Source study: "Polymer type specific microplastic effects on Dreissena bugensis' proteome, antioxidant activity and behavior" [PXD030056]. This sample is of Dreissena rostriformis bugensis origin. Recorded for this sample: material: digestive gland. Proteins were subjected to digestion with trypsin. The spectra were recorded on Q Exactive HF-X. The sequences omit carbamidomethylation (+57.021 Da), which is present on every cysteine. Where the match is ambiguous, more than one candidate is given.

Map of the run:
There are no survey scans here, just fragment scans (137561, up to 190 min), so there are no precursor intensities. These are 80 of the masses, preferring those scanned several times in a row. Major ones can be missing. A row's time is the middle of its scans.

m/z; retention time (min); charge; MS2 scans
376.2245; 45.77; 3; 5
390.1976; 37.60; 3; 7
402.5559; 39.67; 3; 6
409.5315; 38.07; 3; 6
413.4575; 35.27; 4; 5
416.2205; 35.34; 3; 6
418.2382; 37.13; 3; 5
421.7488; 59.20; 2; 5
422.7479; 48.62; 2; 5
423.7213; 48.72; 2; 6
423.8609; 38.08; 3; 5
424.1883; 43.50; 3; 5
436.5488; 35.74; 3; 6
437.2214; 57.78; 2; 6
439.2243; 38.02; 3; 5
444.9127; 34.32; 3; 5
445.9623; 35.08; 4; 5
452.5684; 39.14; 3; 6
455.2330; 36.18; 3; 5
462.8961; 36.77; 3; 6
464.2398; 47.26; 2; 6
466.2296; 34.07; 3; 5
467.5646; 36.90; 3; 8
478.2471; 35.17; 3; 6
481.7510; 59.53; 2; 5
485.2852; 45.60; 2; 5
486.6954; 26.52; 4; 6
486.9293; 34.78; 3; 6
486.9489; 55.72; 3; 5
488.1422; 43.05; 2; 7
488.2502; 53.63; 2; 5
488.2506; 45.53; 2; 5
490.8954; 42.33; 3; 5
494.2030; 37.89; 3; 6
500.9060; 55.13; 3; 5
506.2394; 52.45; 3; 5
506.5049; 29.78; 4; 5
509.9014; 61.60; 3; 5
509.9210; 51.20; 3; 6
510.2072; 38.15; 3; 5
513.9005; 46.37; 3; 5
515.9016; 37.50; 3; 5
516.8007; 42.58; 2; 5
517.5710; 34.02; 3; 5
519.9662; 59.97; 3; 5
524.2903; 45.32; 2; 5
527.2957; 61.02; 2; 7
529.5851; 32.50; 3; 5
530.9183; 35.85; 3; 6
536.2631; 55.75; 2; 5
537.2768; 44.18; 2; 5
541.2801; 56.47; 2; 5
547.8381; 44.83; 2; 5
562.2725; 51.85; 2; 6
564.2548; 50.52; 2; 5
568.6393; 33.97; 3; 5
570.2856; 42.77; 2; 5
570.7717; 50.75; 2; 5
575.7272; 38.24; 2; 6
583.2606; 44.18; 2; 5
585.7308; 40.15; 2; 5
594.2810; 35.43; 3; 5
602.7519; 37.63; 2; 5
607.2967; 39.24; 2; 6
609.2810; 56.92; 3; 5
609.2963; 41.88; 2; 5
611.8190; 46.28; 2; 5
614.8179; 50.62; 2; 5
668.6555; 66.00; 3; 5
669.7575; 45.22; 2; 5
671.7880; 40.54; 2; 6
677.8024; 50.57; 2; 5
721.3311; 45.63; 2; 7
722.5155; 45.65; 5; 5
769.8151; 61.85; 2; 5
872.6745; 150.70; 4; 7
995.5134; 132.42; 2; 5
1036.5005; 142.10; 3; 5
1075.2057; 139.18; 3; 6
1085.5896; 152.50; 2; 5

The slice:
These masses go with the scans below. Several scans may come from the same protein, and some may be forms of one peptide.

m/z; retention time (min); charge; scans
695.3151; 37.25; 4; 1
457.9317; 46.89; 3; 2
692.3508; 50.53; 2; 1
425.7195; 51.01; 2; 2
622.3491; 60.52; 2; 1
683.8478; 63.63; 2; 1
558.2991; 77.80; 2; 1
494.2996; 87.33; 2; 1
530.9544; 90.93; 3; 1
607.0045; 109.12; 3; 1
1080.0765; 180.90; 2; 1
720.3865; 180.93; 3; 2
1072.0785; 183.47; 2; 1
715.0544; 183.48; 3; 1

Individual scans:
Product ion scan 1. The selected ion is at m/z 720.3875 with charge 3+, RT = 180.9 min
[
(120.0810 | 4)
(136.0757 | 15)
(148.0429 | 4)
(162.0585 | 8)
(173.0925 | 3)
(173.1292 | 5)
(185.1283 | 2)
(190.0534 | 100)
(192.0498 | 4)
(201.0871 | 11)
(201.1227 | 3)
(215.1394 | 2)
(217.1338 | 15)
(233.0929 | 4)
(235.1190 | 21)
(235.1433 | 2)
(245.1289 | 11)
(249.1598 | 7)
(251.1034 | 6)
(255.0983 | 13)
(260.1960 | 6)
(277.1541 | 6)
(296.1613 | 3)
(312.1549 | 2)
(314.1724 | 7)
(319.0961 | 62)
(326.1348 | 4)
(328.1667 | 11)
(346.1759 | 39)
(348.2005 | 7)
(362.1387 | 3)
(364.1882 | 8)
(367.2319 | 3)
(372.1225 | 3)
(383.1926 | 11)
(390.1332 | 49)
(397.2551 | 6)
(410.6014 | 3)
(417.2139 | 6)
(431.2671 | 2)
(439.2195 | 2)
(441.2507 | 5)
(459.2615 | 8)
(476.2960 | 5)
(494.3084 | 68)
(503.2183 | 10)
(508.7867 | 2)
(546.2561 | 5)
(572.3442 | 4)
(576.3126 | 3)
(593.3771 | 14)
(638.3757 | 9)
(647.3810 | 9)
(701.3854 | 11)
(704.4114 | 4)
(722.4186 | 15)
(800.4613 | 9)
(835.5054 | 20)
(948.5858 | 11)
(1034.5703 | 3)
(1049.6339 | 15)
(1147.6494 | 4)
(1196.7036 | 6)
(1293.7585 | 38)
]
Sequences that fit:
  [Acetyl]-M[Oxidation]EALYSIPFTLLEVPHLK (near certain)
Fragment annotation: y2 = 260.1960, y3 = 397.2551, y4 = 494.3084, y5 = 593.3771, y6 = 722.4186, y7 = 835.5054, y8 = 948.5858, y9 = 1049.6339, y10 = 1196.7036, y11 = 1293.7585, y11(2+) = 647.3810, b1 = 190.0534, b2 = 319.0961, b3 = 390.1332, b4 = 503.2183, y4-18 = 476.2960, y6-18 = 704.4114, y11-18(2+) = 638.3757, b2-64 = 255.0983, b3-64 = 326.1348, b3-18 = 372.1225, b4-64 = 439.2195, a1 = 162.0585, a3 = 362.1387, internal-EA-28 = 173.0925, internal-SI-28 = 173.1292, internal-AL = 185.1283, internal-EA = 201.0871, internal-SI = 201.1227, internal-TL = 215.1394, internal-PF-28 = 217.1338, internal-YS-18 = 233.0929, internal-PH = 235.1190, internal-PF = 245.1289, internal-LY-28 = 249.1598, internal-YS = 251.1034, internal-LY = 277.1541, internal-EAL-18 = 296.1613, internal-EAL = 314.1724, internal-PFT-18 = 328.1667, internal-PFT = 346.1759, internal-PHL = 348.2005, internal-LYS = 364.1882, internal-IPFT = 459.2615, internal-PFTLL = 572.3442, internal-PFTLLE = 701.3854, imm. F = 120.0810, imm. Y = 136.0757

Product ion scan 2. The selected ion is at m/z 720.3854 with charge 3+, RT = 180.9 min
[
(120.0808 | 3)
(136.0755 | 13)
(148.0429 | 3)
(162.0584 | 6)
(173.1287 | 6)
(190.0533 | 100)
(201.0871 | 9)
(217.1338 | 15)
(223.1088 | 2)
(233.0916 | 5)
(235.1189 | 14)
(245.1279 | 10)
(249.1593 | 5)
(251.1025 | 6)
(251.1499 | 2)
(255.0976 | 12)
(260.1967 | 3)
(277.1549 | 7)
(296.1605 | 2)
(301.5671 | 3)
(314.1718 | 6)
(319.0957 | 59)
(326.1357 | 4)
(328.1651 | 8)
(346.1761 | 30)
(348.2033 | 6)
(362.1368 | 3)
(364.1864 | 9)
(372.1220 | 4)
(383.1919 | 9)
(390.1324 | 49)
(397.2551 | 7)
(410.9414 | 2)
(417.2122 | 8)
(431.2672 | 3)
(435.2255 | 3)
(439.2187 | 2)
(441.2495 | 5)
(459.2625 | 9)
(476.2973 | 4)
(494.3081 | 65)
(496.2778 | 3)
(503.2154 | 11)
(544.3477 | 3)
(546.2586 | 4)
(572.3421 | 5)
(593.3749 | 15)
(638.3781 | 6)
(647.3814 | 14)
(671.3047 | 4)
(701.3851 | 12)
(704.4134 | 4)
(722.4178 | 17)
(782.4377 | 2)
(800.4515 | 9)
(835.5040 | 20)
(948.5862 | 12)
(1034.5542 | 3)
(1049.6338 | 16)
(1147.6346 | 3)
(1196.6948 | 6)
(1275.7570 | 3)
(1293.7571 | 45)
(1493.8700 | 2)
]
Same precursor as scan 1 and at about the same time. Recurring here: scan 1's y5, y6, y7, y8, y9, y10, y11 and y11(2+).
Sequences that fit:
  [Acetyl]-M[Oxidation]EALYSIPFTLLEVPHLK (near certain)
Fragment annotation: y2 = 260.1967, y3 = 397.2551, y4 = 494.3081, y5 = 593.3749, y6 = 722.4178, y7 = 835.5040, y8 = 948.5862, y9 = 1049.6338, y10 = 1196.6948, y11 = 1293.7571, y11(2+) = 647.3814, y13 = 1493.8700, b1 = 190.0533, b2 = 319.0957, b3 = 390.1324, b4 = 503.2154, y4-18 = 476.2973, y6-18 = 704.4134, y11-18(2+) = 638.3781, b2-64 = 255.0976, b3-64 = 326.1357, b3-18 = 372.1220, b4-64 = 439.2187, a1 = 162.0584, a3 = 362.1368, internal-EA = 201.0871, internal-PF-28 = 217.1338, internal-YS-28 = 223.1088, internal-YS-18 = 233.0916, internal-PH = 235.1189, internal-PF = 245.1279, internal-LY-28 = 249.1593, internal-YS = 251.1025, internal-HL = 251.1499, internal-LY = 277.1549, internal-EAL-18 = 296.1605, internal-EAL = 314.1718, internal-PFT-18 = 328.1651, internal-PFT = 346.1761, internal-PHL = 348.2033, internal-LYS = 364.1864, internal-ALYS = 435.2255, internal-IPFT = 459.2625, internal-PFTLL = 572.3421, internal-PFTLLE = 701.3851, imm. F = 120.0808, imm. Y = 136.0755

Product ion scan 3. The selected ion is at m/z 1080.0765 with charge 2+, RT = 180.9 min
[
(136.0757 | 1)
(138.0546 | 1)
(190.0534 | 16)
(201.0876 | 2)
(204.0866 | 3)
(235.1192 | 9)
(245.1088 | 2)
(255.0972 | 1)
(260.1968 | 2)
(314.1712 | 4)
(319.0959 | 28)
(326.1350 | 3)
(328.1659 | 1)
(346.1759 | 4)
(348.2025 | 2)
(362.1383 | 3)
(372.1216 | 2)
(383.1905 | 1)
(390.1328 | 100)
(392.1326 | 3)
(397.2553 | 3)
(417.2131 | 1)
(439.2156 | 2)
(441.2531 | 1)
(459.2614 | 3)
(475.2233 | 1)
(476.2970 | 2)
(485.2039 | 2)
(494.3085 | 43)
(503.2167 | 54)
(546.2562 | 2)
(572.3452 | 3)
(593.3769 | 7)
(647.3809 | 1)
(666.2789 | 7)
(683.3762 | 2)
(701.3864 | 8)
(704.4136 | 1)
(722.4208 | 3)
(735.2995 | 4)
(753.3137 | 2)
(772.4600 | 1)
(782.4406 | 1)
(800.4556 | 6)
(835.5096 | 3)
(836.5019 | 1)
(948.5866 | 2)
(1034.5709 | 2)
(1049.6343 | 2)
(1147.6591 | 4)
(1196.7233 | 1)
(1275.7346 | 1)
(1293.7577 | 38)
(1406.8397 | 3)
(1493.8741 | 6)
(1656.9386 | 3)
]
The same neutral mass as scan 1, in a different charge state and at about the same time. The peaks in common include that scan's y4, y5, y6, y7, y8, y9, y11 and y11(2+).
Sequences that fit:
  [Acetyl]-M[Oxidation]EALYSIPFTLLEVPHLK (near certain)
Fragment annotation: y2 = 260.1968, y3 = 397.2553, y4 = 494.3085, y5 = 593.3769, y6 = 722.4208, y7 = 835.5096, y8 = 948.5866, y9 = 1049.6343, y11 = 1293.7577, y11(2+) = 647.3809, y12 = 1406.8397, y13 = 1493.8741, y14 = 1656.9386, b1 = 190.0534, b2 = 319.0959, b3 = 390.1328, b4 = 503.2167, b5 = 666.2789, b6 = 753.3137, y4-18 = 476.2970, y6-18 = 704.4136, y11-18 = 1275.7346, b2-64 = 255.0972, b3-64 = 326.1350, b3-18 = 372.1216, b4-64 = 439.2156, b4-18 = 485.2039, b6-18 = 735.2995, a3 = 362.1383, a4 = 475.2233, internal-EA = 201.0876, internal-PH = 235.1192, internal-EAL = 314.1712, internal-PFT-18 = 328.1659, internal-PFT = 346.1759, internal-PHL = 348.2025, internal-IPFT = 459.2614, internal-PFTLL = 572.3452, internal-PFTLLE = 701.3864, imm. Y = 136.0757

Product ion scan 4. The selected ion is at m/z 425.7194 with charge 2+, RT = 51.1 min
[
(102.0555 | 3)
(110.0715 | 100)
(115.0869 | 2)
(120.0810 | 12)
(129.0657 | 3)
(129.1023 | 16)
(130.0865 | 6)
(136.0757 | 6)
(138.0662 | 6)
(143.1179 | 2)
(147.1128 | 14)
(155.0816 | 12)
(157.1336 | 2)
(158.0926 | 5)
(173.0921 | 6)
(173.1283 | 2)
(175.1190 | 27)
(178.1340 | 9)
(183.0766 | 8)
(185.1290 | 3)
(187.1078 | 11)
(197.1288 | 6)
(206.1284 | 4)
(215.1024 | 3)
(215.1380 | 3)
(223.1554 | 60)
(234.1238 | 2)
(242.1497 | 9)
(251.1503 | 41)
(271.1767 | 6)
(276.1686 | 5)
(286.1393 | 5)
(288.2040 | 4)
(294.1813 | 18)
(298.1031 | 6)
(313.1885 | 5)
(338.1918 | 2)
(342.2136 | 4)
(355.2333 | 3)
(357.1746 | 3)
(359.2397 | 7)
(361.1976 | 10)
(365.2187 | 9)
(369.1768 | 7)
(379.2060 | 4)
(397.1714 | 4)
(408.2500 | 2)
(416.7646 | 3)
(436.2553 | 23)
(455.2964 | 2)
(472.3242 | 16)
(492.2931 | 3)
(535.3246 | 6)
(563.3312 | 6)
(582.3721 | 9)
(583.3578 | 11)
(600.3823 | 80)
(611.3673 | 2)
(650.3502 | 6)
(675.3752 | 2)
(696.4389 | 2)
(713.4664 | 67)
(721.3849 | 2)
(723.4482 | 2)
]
Sequences that fit:
  EADVAAFK (near certain)
Fragment annotation: y1 = 147.1128, y2 = 294.1813, y3 = 365.2187, y4 = 436.2553, y5 = 535.3246, y6 = 650.3502, y7 = 721.3849, y7(2+) = 361.1976, y1-18 = 129.1023, y1-17 = 130.0865, y2-18 = 276.1686, b2-18 = 183.0766, b3-18 = 298.1031, b4-18 = 397.1714, a1 = 102.0555, a2 = 173.0921, imm. F = 120.0810

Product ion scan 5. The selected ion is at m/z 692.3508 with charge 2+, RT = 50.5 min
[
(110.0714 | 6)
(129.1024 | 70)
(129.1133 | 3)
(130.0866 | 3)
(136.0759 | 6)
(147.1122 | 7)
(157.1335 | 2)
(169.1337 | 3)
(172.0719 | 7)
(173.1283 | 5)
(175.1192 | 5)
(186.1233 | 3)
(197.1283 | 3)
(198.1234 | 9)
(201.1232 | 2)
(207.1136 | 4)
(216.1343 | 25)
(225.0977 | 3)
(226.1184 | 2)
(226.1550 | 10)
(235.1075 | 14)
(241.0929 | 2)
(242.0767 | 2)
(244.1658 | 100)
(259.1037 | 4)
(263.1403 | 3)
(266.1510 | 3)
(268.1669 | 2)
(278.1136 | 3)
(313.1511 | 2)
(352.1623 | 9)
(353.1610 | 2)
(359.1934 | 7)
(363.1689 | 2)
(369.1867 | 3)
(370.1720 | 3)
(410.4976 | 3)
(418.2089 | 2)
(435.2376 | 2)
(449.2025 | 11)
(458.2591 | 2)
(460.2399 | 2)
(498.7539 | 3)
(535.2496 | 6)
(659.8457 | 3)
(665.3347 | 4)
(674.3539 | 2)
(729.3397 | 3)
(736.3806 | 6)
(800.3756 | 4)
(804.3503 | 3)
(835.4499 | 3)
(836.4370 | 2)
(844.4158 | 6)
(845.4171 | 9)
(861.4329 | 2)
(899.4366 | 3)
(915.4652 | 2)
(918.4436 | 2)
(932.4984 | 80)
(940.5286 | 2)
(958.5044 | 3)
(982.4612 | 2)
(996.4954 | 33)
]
Sequences that fit:
  GNSKPVAFM[Oxidation]PYR selected as M+1 (near certain)
Fragment annotation: y1 = 175.1192, y3 = 435.2376, y5 = 729.3397, y6 = 800.3756, y7 = 899.4366, y8 = 996.4954, y8(2+) = 498.7539, b2 = 172.0719, b3 = 259.1037, y3-17 = 418.2089, y6-64 = 736.3806, y7-64 = 835.4499, y8-64 = 932.4984, b3-18 = 241.0929, b3-17 = 242.0767, b4-18 = 369.1867, b4-17 = 370.1720, parent-64(2+) = 659.8457, imm. R = 129.1133, imm. Y = 136.0759

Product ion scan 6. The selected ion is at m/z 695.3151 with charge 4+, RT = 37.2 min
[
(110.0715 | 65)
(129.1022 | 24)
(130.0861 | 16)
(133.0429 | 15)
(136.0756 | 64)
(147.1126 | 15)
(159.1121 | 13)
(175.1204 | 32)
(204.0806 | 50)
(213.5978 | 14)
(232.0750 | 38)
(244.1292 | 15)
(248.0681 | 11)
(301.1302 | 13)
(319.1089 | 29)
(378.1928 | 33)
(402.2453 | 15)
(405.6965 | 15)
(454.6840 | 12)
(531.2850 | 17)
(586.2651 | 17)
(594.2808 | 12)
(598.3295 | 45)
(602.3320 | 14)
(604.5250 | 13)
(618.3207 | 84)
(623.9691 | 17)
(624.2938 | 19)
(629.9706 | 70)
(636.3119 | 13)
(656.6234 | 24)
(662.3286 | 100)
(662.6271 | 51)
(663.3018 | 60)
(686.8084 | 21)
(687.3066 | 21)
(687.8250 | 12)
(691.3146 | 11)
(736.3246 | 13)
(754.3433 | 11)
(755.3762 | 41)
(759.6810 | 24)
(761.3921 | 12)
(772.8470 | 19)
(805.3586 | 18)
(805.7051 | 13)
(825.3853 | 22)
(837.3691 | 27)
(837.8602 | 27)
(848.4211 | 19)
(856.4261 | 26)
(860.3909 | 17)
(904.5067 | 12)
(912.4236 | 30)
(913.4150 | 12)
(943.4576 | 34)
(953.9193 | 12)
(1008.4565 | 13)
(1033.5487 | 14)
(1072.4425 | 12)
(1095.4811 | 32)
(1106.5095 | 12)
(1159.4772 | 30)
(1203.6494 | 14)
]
Sequences that fit: no reliable match

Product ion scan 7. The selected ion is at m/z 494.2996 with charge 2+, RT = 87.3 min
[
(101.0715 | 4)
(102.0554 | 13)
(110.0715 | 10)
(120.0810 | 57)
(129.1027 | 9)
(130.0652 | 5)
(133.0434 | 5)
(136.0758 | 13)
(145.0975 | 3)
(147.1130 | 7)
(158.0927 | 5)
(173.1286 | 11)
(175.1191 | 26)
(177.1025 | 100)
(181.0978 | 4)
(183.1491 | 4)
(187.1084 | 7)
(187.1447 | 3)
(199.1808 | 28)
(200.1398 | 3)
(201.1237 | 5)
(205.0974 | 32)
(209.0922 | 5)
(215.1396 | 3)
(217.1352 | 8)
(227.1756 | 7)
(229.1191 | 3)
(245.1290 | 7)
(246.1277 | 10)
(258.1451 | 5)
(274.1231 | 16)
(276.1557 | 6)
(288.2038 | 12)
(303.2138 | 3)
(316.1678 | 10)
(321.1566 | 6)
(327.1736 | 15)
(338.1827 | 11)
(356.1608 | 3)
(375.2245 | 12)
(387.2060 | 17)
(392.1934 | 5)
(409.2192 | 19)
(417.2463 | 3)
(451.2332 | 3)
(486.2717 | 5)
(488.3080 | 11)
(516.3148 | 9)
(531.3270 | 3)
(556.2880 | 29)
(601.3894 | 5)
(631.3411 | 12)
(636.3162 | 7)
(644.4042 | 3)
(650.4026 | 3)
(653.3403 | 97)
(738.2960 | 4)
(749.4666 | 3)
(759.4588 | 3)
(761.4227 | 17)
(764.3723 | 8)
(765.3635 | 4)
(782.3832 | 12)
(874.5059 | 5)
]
Sequences that fit:
  LLCIIVEK (near certain)
Fragment annotation: y1 = 147.1130, y2 = 276.1557, y3 = 375.2245, y4 = 488.3080, y5 = 601.3894, y6 = 761.4227, y7 = 874.5059, b2 = 227.1756, b3 = 387.2060, y1-18 = 129.1027, y2-18 = 258.1451, a2 = 199.1808, imm. E = 102.0554, imm. C(cam) = 133.0434

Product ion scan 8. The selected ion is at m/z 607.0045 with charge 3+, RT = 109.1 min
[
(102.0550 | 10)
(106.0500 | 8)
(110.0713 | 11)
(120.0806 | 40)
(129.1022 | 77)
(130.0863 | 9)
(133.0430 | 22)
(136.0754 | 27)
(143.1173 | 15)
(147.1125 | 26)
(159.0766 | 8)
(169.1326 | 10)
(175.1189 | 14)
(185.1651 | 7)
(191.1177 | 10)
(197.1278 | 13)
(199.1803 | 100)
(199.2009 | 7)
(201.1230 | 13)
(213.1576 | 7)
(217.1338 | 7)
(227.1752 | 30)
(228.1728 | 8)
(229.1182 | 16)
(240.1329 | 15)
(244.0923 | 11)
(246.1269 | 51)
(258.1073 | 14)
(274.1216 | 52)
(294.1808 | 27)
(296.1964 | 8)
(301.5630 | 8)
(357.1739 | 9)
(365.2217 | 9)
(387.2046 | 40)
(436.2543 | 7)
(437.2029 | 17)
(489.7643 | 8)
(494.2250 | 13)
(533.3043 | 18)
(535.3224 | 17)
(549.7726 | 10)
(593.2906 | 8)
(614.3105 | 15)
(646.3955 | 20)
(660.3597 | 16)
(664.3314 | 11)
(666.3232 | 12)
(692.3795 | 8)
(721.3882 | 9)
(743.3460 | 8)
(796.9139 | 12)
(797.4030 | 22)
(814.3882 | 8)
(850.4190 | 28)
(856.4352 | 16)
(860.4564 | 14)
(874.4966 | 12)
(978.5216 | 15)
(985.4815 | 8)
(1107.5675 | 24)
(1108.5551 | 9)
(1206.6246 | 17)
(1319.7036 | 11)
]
Relative to scan 7, the neutral mass is about 831.41 Da heavier. Shared peaks include scan 7's b2, b3 and y1. Shifted by that mass: scan 7's y2 to 1107.5675 (y10 here), y3 to 1206.6246 (y11 here), y4 to 1319.7036 (y12 here).
Sequences that fit:
  LLCIIVEKEADVAAFK (near certain)
Fragment annotation: y1 = 147.1125, y2 = 294.1808, y3 = 365.2217, y4 = 436.2543, y5 = 535.3224, y7 = 721.3882, y8 = 850.4190, y9 = 978.5216, y9(2+) = 489.7643, y10 = 1107.5675, y11 = 1206.6246, y12 = 1319.7036, y12(2+) = 660.3597, y14(2+) = 796.9139, b2 = 227.1752, b3 = 387.2046, b12(2+) = 692.3795, y1-18 = 129.1022, y1-17 = 130.0863, a2 = 199.1803, internal-ADVA = 357.1739, imm. E = 102.0550, imm. F = 120.0806, imm. C(cam) = 133.0430

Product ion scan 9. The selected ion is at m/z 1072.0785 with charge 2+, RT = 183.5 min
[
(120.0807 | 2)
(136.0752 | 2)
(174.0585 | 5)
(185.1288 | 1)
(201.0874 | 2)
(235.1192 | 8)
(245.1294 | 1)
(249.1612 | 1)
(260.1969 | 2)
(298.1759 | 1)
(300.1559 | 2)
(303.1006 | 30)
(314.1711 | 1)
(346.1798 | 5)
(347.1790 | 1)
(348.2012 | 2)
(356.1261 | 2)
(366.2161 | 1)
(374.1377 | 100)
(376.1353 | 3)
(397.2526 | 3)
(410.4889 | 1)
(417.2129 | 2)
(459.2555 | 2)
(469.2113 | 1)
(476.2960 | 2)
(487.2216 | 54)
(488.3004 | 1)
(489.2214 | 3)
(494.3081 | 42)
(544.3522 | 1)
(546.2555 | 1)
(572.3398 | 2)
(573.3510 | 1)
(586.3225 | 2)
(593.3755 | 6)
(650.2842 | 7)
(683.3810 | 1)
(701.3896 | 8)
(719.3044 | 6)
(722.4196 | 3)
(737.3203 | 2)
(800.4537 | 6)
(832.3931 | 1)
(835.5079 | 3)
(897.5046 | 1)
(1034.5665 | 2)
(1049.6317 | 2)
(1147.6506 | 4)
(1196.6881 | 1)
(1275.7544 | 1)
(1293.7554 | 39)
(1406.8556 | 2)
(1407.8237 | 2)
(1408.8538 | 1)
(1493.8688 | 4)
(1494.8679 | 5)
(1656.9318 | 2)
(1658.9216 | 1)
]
Relative to scan 2, this peptide measures about 15.99 Da lighter. Recurring here: scan 2's y3, y4, y5, y6, y7, y9, y11 and y13. Shifted by that mass: that scan's b1 to 174.0585, b2 to 303.1006, b3 to 374.1377, b4 to 487.2216.
Sequences that fit:
  [Acetyl]-MEALYSIPFTLLEVPHLK (near certain)
Fragment annotation: y2 = 260.1969, y3 = 397.2526, y4 = 494.3081, y5 = 593.3755, y6 = 722.4196, y7 = 835.5079, y9 = 1049.6317, y11 = 1293.7554, y13 = 1493.8688, y14 = 1656.9318, b1 = 174.0585, b2 = 303.1006, b3 = 374.1377, b4 = 487.2216, b5 = 650.2842, b6 = 737.3203, y4-18 = 476.2960, y11-18 = 1275.7544, b3-18 = 356.1261, b4-18 = 469.2113, b6-18 = 719.3044, b7-18 = 832.3931, internal-AL = 185.1288, internal-EA = 201.0874, internal-PH = 235.1192, internal-PF = 245.1294, internal-SIP = 298.1759, internal-EAL = 314.1711, internal-PHL = 348.2012, internal-PFTLL = 572.3398, internal-PFTLLE = 701.3896, imm. F = 120.0807, imm. Y = 136.0752, y13 iso1 = 1494.8679

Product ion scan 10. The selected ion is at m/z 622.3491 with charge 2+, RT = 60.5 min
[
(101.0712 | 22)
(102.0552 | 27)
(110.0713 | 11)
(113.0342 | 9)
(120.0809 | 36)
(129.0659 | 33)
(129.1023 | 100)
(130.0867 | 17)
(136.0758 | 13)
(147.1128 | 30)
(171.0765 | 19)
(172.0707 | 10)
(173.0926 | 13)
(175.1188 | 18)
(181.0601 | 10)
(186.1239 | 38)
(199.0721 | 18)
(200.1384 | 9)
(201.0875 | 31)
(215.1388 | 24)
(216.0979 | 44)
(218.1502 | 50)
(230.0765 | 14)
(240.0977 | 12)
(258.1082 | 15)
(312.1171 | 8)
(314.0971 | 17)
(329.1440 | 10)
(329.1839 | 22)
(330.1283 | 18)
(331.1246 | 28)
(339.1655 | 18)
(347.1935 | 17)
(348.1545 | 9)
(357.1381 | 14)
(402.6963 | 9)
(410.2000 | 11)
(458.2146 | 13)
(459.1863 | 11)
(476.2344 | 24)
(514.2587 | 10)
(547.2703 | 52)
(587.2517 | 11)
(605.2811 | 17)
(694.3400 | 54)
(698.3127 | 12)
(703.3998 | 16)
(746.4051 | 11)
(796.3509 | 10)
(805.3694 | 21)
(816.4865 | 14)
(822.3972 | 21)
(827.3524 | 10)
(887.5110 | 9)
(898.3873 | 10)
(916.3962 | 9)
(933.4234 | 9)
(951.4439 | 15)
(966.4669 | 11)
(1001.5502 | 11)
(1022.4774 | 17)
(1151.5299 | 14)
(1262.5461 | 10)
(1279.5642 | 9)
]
Sequences that fit:
  ELNALLEGEKK (near certain)
Fragment annotation: y1 = 147.1128, y6 = 703.3998, y7 = 816.4865, y8 = 887.5110, y9 = 1001.5502, y1-18 = 129.1023, y1-17 = 130.0867, b3-18 = 339.1655, b4-18 = 410.2000, a1 = 102.0552, a2 = 215.1388, a3 = 329.1839

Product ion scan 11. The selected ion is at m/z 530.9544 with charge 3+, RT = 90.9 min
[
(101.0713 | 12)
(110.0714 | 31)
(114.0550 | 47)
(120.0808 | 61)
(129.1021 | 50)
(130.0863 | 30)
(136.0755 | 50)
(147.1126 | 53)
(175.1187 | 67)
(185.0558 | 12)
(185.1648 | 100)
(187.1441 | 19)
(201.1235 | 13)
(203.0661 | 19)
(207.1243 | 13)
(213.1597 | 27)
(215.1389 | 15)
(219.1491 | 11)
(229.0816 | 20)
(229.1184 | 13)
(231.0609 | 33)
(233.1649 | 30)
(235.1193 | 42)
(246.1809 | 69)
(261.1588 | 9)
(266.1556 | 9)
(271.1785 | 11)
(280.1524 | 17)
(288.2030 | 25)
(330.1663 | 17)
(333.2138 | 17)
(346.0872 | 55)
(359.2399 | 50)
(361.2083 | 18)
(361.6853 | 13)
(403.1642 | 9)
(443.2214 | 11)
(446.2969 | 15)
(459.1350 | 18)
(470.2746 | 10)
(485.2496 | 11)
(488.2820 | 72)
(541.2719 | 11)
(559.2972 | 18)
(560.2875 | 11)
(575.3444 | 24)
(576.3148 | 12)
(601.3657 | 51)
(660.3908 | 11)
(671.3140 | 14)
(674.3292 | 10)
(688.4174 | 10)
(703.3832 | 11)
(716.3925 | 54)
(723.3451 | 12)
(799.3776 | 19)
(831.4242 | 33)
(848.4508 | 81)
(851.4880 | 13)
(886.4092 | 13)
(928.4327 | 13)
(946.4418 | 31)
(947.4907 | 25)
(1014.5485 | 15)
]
Sequences that fit:
  QTIPHYYLTIDVK (near certain)
Fragment annotation: y1 = 147.1126, y2 = 246.1809, y3 = 361.2083, y5 = 575.3444, y6 = 688.4174, y7 = 851.4880, y8 = 1014.5485, y9(2+) = 576.3148, b9(2+) = 559.2972, y1-18 = 129.1021, y1-17 = 130.0863, b5-17 = 560.2875, b5-18(2+) = 280.1524, b6-17 = 723.3451, b6-18(2+) = 361.6853, b7-17 = 886.4092, b7-18(2+) = 443.2214, a1 = 101.0713, internal-TID = 330.1663, internal-PHYYL = 674.3292, imm. H = 110.0714, imm. Y = 136.0755

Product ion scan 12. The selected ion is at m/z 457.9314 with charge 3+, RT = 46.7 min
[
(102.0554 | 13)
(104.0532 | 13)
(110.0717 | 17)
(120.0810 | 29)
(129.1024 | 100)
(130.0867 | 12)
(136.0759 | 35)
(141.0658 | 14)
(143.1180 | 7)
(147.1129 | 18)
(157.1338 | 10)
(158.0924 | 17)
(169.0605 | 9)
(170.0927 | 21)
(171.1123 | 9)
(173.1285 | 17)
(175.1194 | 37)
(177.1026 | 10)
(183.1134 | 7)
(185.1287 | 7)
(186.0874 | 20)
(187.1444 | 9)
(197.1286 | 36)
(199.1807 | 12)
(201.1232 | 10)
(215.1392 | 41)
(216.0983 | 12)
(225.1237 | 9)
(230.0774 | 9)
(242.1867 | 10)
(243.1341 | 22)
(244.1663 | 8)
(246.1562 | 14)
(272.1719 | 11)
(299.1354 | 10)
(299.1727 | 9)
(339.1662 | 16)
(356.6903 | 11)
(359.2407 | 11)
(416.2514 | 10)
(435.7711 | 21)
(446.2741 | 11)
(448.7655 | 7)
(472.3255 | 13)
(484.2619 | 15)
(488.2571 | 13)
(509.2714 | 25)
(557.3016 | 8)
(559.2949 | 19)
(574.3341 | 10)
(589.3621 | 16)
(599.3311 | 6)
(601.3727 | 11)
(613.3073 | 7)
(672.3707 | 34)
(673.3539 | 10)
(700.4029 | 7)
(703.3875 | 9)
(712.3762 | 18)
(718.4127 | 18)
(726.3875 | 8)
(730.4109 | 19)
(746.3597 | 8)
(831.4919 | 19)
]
Sequences that fit:
  ELNALLEGEKKK (very likely)
Fragment annotation: y1 = 147.1129, y5 = 589.3621, y6 = 718.4127, y7 = 831.4919, y7(2+) = 416.2514, b2 = 243.1341, y1-18 = 129.1024, y1-17 = 130.0867, y6-18 = 700.4029, b2-18 = 225.1237, b3-18 = 339.1662, a1 = 102.0554, a2 = 215.1392

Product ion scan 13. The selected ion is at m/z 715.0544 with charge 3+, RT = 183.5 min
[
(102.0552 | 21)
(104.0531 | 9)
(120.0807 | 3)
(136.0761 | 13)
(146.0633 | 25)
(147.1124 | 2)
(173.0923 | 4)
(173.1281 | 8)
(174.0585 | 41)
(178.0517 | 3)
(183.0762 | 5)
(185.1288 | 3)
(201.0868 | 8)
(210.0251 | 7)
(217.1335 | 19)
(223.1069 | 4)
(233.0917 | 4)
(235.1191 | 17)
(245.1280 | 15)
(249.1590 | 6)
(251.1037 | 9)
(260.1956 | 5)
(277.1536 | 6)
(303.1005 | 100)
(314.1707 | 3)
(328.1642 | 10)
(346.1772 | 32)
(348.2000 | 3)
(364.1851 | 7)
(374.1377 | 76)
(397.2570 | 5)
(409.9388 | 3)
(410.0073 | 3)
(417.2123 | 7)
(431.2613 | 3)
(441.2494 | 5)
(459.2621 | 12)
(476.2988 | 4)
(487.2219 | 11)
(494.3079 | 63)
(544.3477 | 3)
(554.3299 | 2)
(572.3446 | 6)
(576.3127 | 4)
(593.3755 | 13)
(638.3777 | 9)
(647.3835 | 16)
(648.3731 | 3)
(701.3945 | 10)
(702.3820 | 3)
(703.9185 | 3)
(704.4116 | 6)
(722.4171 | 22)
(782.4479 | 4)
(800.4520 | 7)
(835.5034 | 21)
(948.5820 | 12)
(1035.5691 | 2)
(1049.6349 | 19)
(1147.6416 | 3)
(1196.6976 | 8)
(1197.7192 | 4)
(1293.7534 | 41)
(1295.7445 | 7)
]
The same neutral mass as scan 9, in a different charge state and at about the same time. Shared peaks include scan 9's y2, y3, y4, y5, y6, y7, y9 and y11.
Sequences that fit:
  [Acetyl]-MEALYSIPFTLLEVPHLK (near certain)
Fragment annotation: y1 = 147.1124, y2 = 260.1956, y3 = 397.2570, y4 = 494.3079, y5 = 593.3755, y6 = 722.4171, y7 = 835.5034, y8 = 948.5820, y9 = 1049.6349, y10 = 1196.6976, y11 = 1293.7534, y11(2+) = 647.3835, y12(2+) = 703.9185, b1 = 174.0585, b2 = 303.1005, b3 = 374.1377, b4 = 487.2219, y4-18 = 476.2988, y6-18 = 704.4116, y11-18(2+) = 638.3777, a1 = 146.0633, internal-EA-28 = 173.0923, internal-EA-18 = 183.0762, internal-AL = 185.1288, internal-EA = 201.0868, internal-PF-28 = 217.1335, internal-YS-28 = 223.1069, internal-YS-18 = 233.0917, internal-PH = 235.1191, internal-PF = 245.1280, internal-LY-28 = 249.1590, internal-YS = 251.1037, internal-LY = 277.1536, internal-EAL = 314.1707, internal-PFT-18 = 328.1642, internal-PFT = 346.1772, internal-PHL = 348.2000, internal-LYS = 364.1851, internal-IPFT = 459.2621, internal-PFTLL = 572.3446, imm. E = 102.0552, imm. M = 104.0531, imm. F = 120.0807, imm. Y = 136.0761

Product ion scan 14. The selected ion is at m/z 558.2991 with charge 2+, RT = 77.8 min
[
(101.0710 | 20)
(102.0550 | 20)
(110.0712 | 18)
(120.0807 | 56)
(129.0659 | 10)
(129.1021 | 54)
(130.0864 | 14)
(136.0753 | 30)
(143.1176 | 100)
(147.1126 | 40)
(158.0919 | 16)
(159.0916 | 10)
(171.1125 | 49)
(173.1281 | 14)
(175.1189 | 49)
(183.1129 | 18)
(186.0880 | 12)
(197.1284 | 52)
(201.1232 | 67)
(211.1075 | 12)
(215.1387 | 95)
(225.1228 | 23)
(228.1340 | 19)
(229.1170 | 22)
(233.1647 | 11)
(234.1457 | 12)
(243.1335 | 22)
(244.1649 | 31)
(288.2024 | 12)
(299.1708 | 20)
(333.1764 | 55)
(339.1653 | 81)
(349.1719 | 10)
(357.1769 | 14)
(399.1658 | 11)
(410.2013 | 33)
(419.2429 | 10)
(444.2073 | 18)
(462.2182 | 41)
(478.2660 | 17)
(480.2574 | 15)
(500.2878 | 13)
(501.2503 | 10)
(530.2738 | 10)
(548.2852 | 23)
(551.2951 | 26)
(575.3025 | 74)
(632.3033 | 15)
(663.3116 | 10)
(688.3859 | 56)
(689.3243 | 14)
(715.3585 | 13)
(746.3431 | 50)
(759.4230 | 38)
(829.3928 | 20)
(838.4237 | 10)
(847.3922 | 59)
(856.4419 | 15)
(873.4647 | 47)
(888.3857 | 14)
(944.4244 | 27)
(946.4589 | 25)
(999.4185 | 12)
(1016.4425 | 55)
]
Relative to scan 10, the neutral mass is about 128.10 Da lighter. The peaks in common include scan 10's y1. Shifted by that mass: that scan's y6 to 575.3025 (y5 here), y7 to 688.3859 (y6 here), y8 to 759.4230 (y7 here), y9 to 873.4647 (y8 here).
Sequences that fit:
  ELNALLEGEK (near certain)
Fragment annotation: y1 = 147.1126, y3 = 333.1764, y4 = 462.2182, y5 = 575.3025, y6 = 688.3859, y7 = 759.4230, y8 = 873.4647, b2 = 243.1335, b3 = 357.1769, y1-18 = 129.1021, y1-17 = 130.0864, y4-18 = 444.2073, y8-17 = 856.4419, b2-18 = 225.1228, b3-18 = 339.1653, b4-18 = 410.2013, a1 = 102.0550, a2 = 215.1387, internal-LNA = 299.1708

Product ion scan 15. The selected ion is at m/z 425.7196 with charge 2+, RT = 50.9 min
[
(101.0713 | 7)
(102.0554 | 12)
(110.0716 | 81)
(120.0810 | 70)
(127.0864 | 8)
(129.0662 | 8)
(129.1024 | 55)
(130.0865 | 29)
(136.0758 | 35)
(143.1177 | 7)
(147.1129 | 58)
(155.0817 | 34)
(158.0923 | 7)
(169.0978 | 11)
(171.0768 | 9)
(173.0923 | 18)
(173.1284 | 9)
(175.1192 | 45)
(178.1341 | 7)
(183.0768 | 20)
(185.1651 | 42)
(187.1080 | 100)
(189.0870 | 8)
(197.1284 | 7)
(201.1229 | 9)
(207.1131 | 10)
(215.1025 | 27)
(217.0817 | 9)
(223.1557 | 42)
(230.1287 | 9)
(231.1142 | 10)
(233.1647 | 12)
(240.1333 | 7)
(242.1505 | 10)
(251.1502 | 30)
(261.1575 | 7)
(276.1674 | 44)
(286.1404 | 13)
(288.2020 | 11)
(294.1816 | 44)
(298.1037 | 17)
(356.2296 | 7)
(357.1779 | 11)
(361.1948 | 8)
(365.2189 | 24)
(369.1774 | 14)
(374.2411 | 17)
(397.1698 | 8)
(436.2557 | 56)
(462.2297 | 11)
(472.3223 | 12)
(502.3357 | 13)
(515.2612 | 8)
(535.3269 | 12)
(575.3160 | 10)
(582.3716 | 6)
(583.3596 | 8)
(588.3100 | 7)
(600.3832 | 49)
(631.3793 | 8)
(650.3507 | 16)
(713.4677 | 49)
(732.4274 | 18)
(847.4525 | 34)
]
Same precursor as scan 4 and at about the same time. Shared peaks include scan 4's y1, y2, y3, y4, y5, y6 and y7(2+).
Sequences that fit:
  EADVAAFK (near certain)
Fragment annotation: y1 = 147.1129, y2 = 294.1816, y3 = 365.2189, y4 = 436.2557, y5 = 535.3269, y6 = 650.3507, y7(2+) = 361.1948, y1-18 = 129.1024, y1-17 = 130.0865, b2-18 = 183.0768, b3-18 = 298.1037, b4-18 = 397.1698, a1 = 102.0554, a2 = 173.0923, internal-VAA = 242.1505, internal-ADV = 286.1404, internal-ADVA = 357.1779, imm. F = 120.0810

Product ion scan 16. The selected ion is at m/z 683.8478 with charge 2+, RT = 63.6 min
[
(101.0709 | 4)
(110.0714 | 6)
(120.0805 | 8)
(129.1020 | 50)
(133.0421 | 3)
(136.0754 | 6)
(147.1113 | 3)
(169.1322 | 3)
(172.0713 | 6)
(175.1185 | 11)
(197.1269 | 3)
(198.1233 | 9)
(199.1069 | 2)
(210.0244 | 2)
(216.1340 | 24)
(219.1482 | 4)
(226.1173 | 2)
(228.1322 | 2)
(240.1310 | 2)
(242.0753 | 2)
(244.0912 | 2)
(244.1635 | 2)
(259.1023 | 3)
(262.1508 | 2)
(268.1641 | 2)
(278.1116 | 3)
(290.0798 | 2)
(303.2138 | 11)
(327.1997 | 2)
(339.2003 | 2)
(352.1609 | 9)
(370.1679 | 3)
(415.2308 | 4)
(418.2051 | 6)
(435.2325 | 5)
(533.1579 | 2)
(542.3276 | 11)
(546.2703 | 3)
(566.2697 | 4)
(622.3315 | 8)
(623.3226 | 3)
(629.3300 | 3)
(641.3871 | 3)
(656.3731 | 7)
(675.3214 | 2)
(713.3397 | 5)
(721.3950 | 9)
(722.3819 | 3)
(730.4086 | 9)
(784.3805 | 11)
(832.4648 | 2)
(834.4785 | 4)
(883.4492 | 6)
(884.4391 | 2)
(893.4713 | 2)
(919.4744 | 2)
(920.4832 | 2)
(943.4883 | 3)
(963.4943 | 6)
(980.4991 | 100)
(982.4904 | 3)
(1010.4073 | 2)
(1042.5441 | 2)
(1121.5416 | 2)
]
Sequences that fit:
  GNSKPVAFMPYR (near certain)
Fragment annotation: y1 = 175.1185, y3 = 435.2325, y4 = 566.2697, y5 = 713.3397, y6 = 784.3805, y7 = 883.4492, y8 = 980.4991, b2 = 172.0713, b3 = 259.1023, y3-17 = 418.2051, b3-17 = 242.0753, b4-17 = 370.1679, internal-PV-28 = 169.1322, internal-PV = 197.1269, internal-SK-18 = 198.1233, internal-SK = 216.1340, internal-PVA = 268.1641, internal-PVAF = 415.2308, internal-PVAFM = 546.2703, imm. F = 120.0805, imm. Y = 136.0754

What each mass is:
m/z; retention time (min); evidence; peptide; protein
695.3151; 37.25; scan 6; unassigned; -
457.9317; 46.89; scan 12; ELNALLEGEKKK; Acetyltransferase component of pyruvate dehydrogenase complex (A0A9D4SB08)
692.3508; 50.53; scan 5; GNSKPVAFM[Oxidation]PYR selected as M+1; Oligosaccharyltransferase complex subunit (A0A9D4F919)
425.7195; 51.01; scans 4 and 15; EADVAAFK; Acetyltransferase component of pyruvate dehydrogenase complex (A0A9D4SB08)
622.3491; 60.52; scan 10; ELNALLEGEKK; Acetyltransferase component of pyruvate dehydrogenase complex (A0A9D4SB08)
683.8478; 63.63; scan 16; GNSKPVAFMPYR; Oligosaccharyltransferase complex subunit (A0A9D4F919)
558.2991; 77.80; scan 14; ELNALLEGEK; Acetyltransferase component of pyruvate dehydrogenase complex (A0A9D4SB08)
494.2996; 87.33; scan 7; LLCIIVEK; Acetyltransferase component of pyruvate dehydrogenase complex (A0A9D4SB08)
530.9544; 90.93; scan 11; QTIPHYYLTIDVK; Acetyltransferase component of pyruvate dehydrogenase complex (A0A9D4SB08)
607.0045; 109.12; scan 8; LLCIIVEKEADVAAFK; Acetyltransferase component of pyruvate dehydrogenase complex (A0A9D4SB08)
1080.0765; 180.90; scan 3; [Acetyl]-M[Oxidation]EALYSIPFTLLEVPHLK; Oligosaccharyltransferase complex subunit (A0A9D4F919)
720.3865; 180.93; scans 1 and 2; [Acetyl]-M[Oxidation]EALYSIPFTLLEVPHLK; Oligosaccharyltransferase complex subunit (A0A9D4F919)
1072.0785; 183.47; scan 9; [Acetyl]-MEALYSIPFTLLEVPHLK; Oligosaccharyltransferase complex subunit (A0A9D4F919)
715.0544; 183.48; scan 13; [Acetyl]-MEALYSIPFTLLEVPHLK; Oligosaccharyltransferase complex subunit (A0A9D4F919)

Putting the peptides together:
- Scans 1, 2, 3, 5, 9, 13 and 16: 2 peptides of Oligosaccharyltransferase complex subunit (DPMN_148156, A0A9D4F919, Dreissena polymorpha). These scans cover residues 1-18 and 67-78 of its 149 residues.
- Scans 4, 7, 8, 10, 11, 12, 14 and 15: 7 peptides of Acetyltransferase component of pyruvate dehydrogenase complex (DPMN_022734, A0A9D4SB08, Dreissena polymorpha). These scans cover residues 141-156, 306-318 and 328-339 of its 548 residues.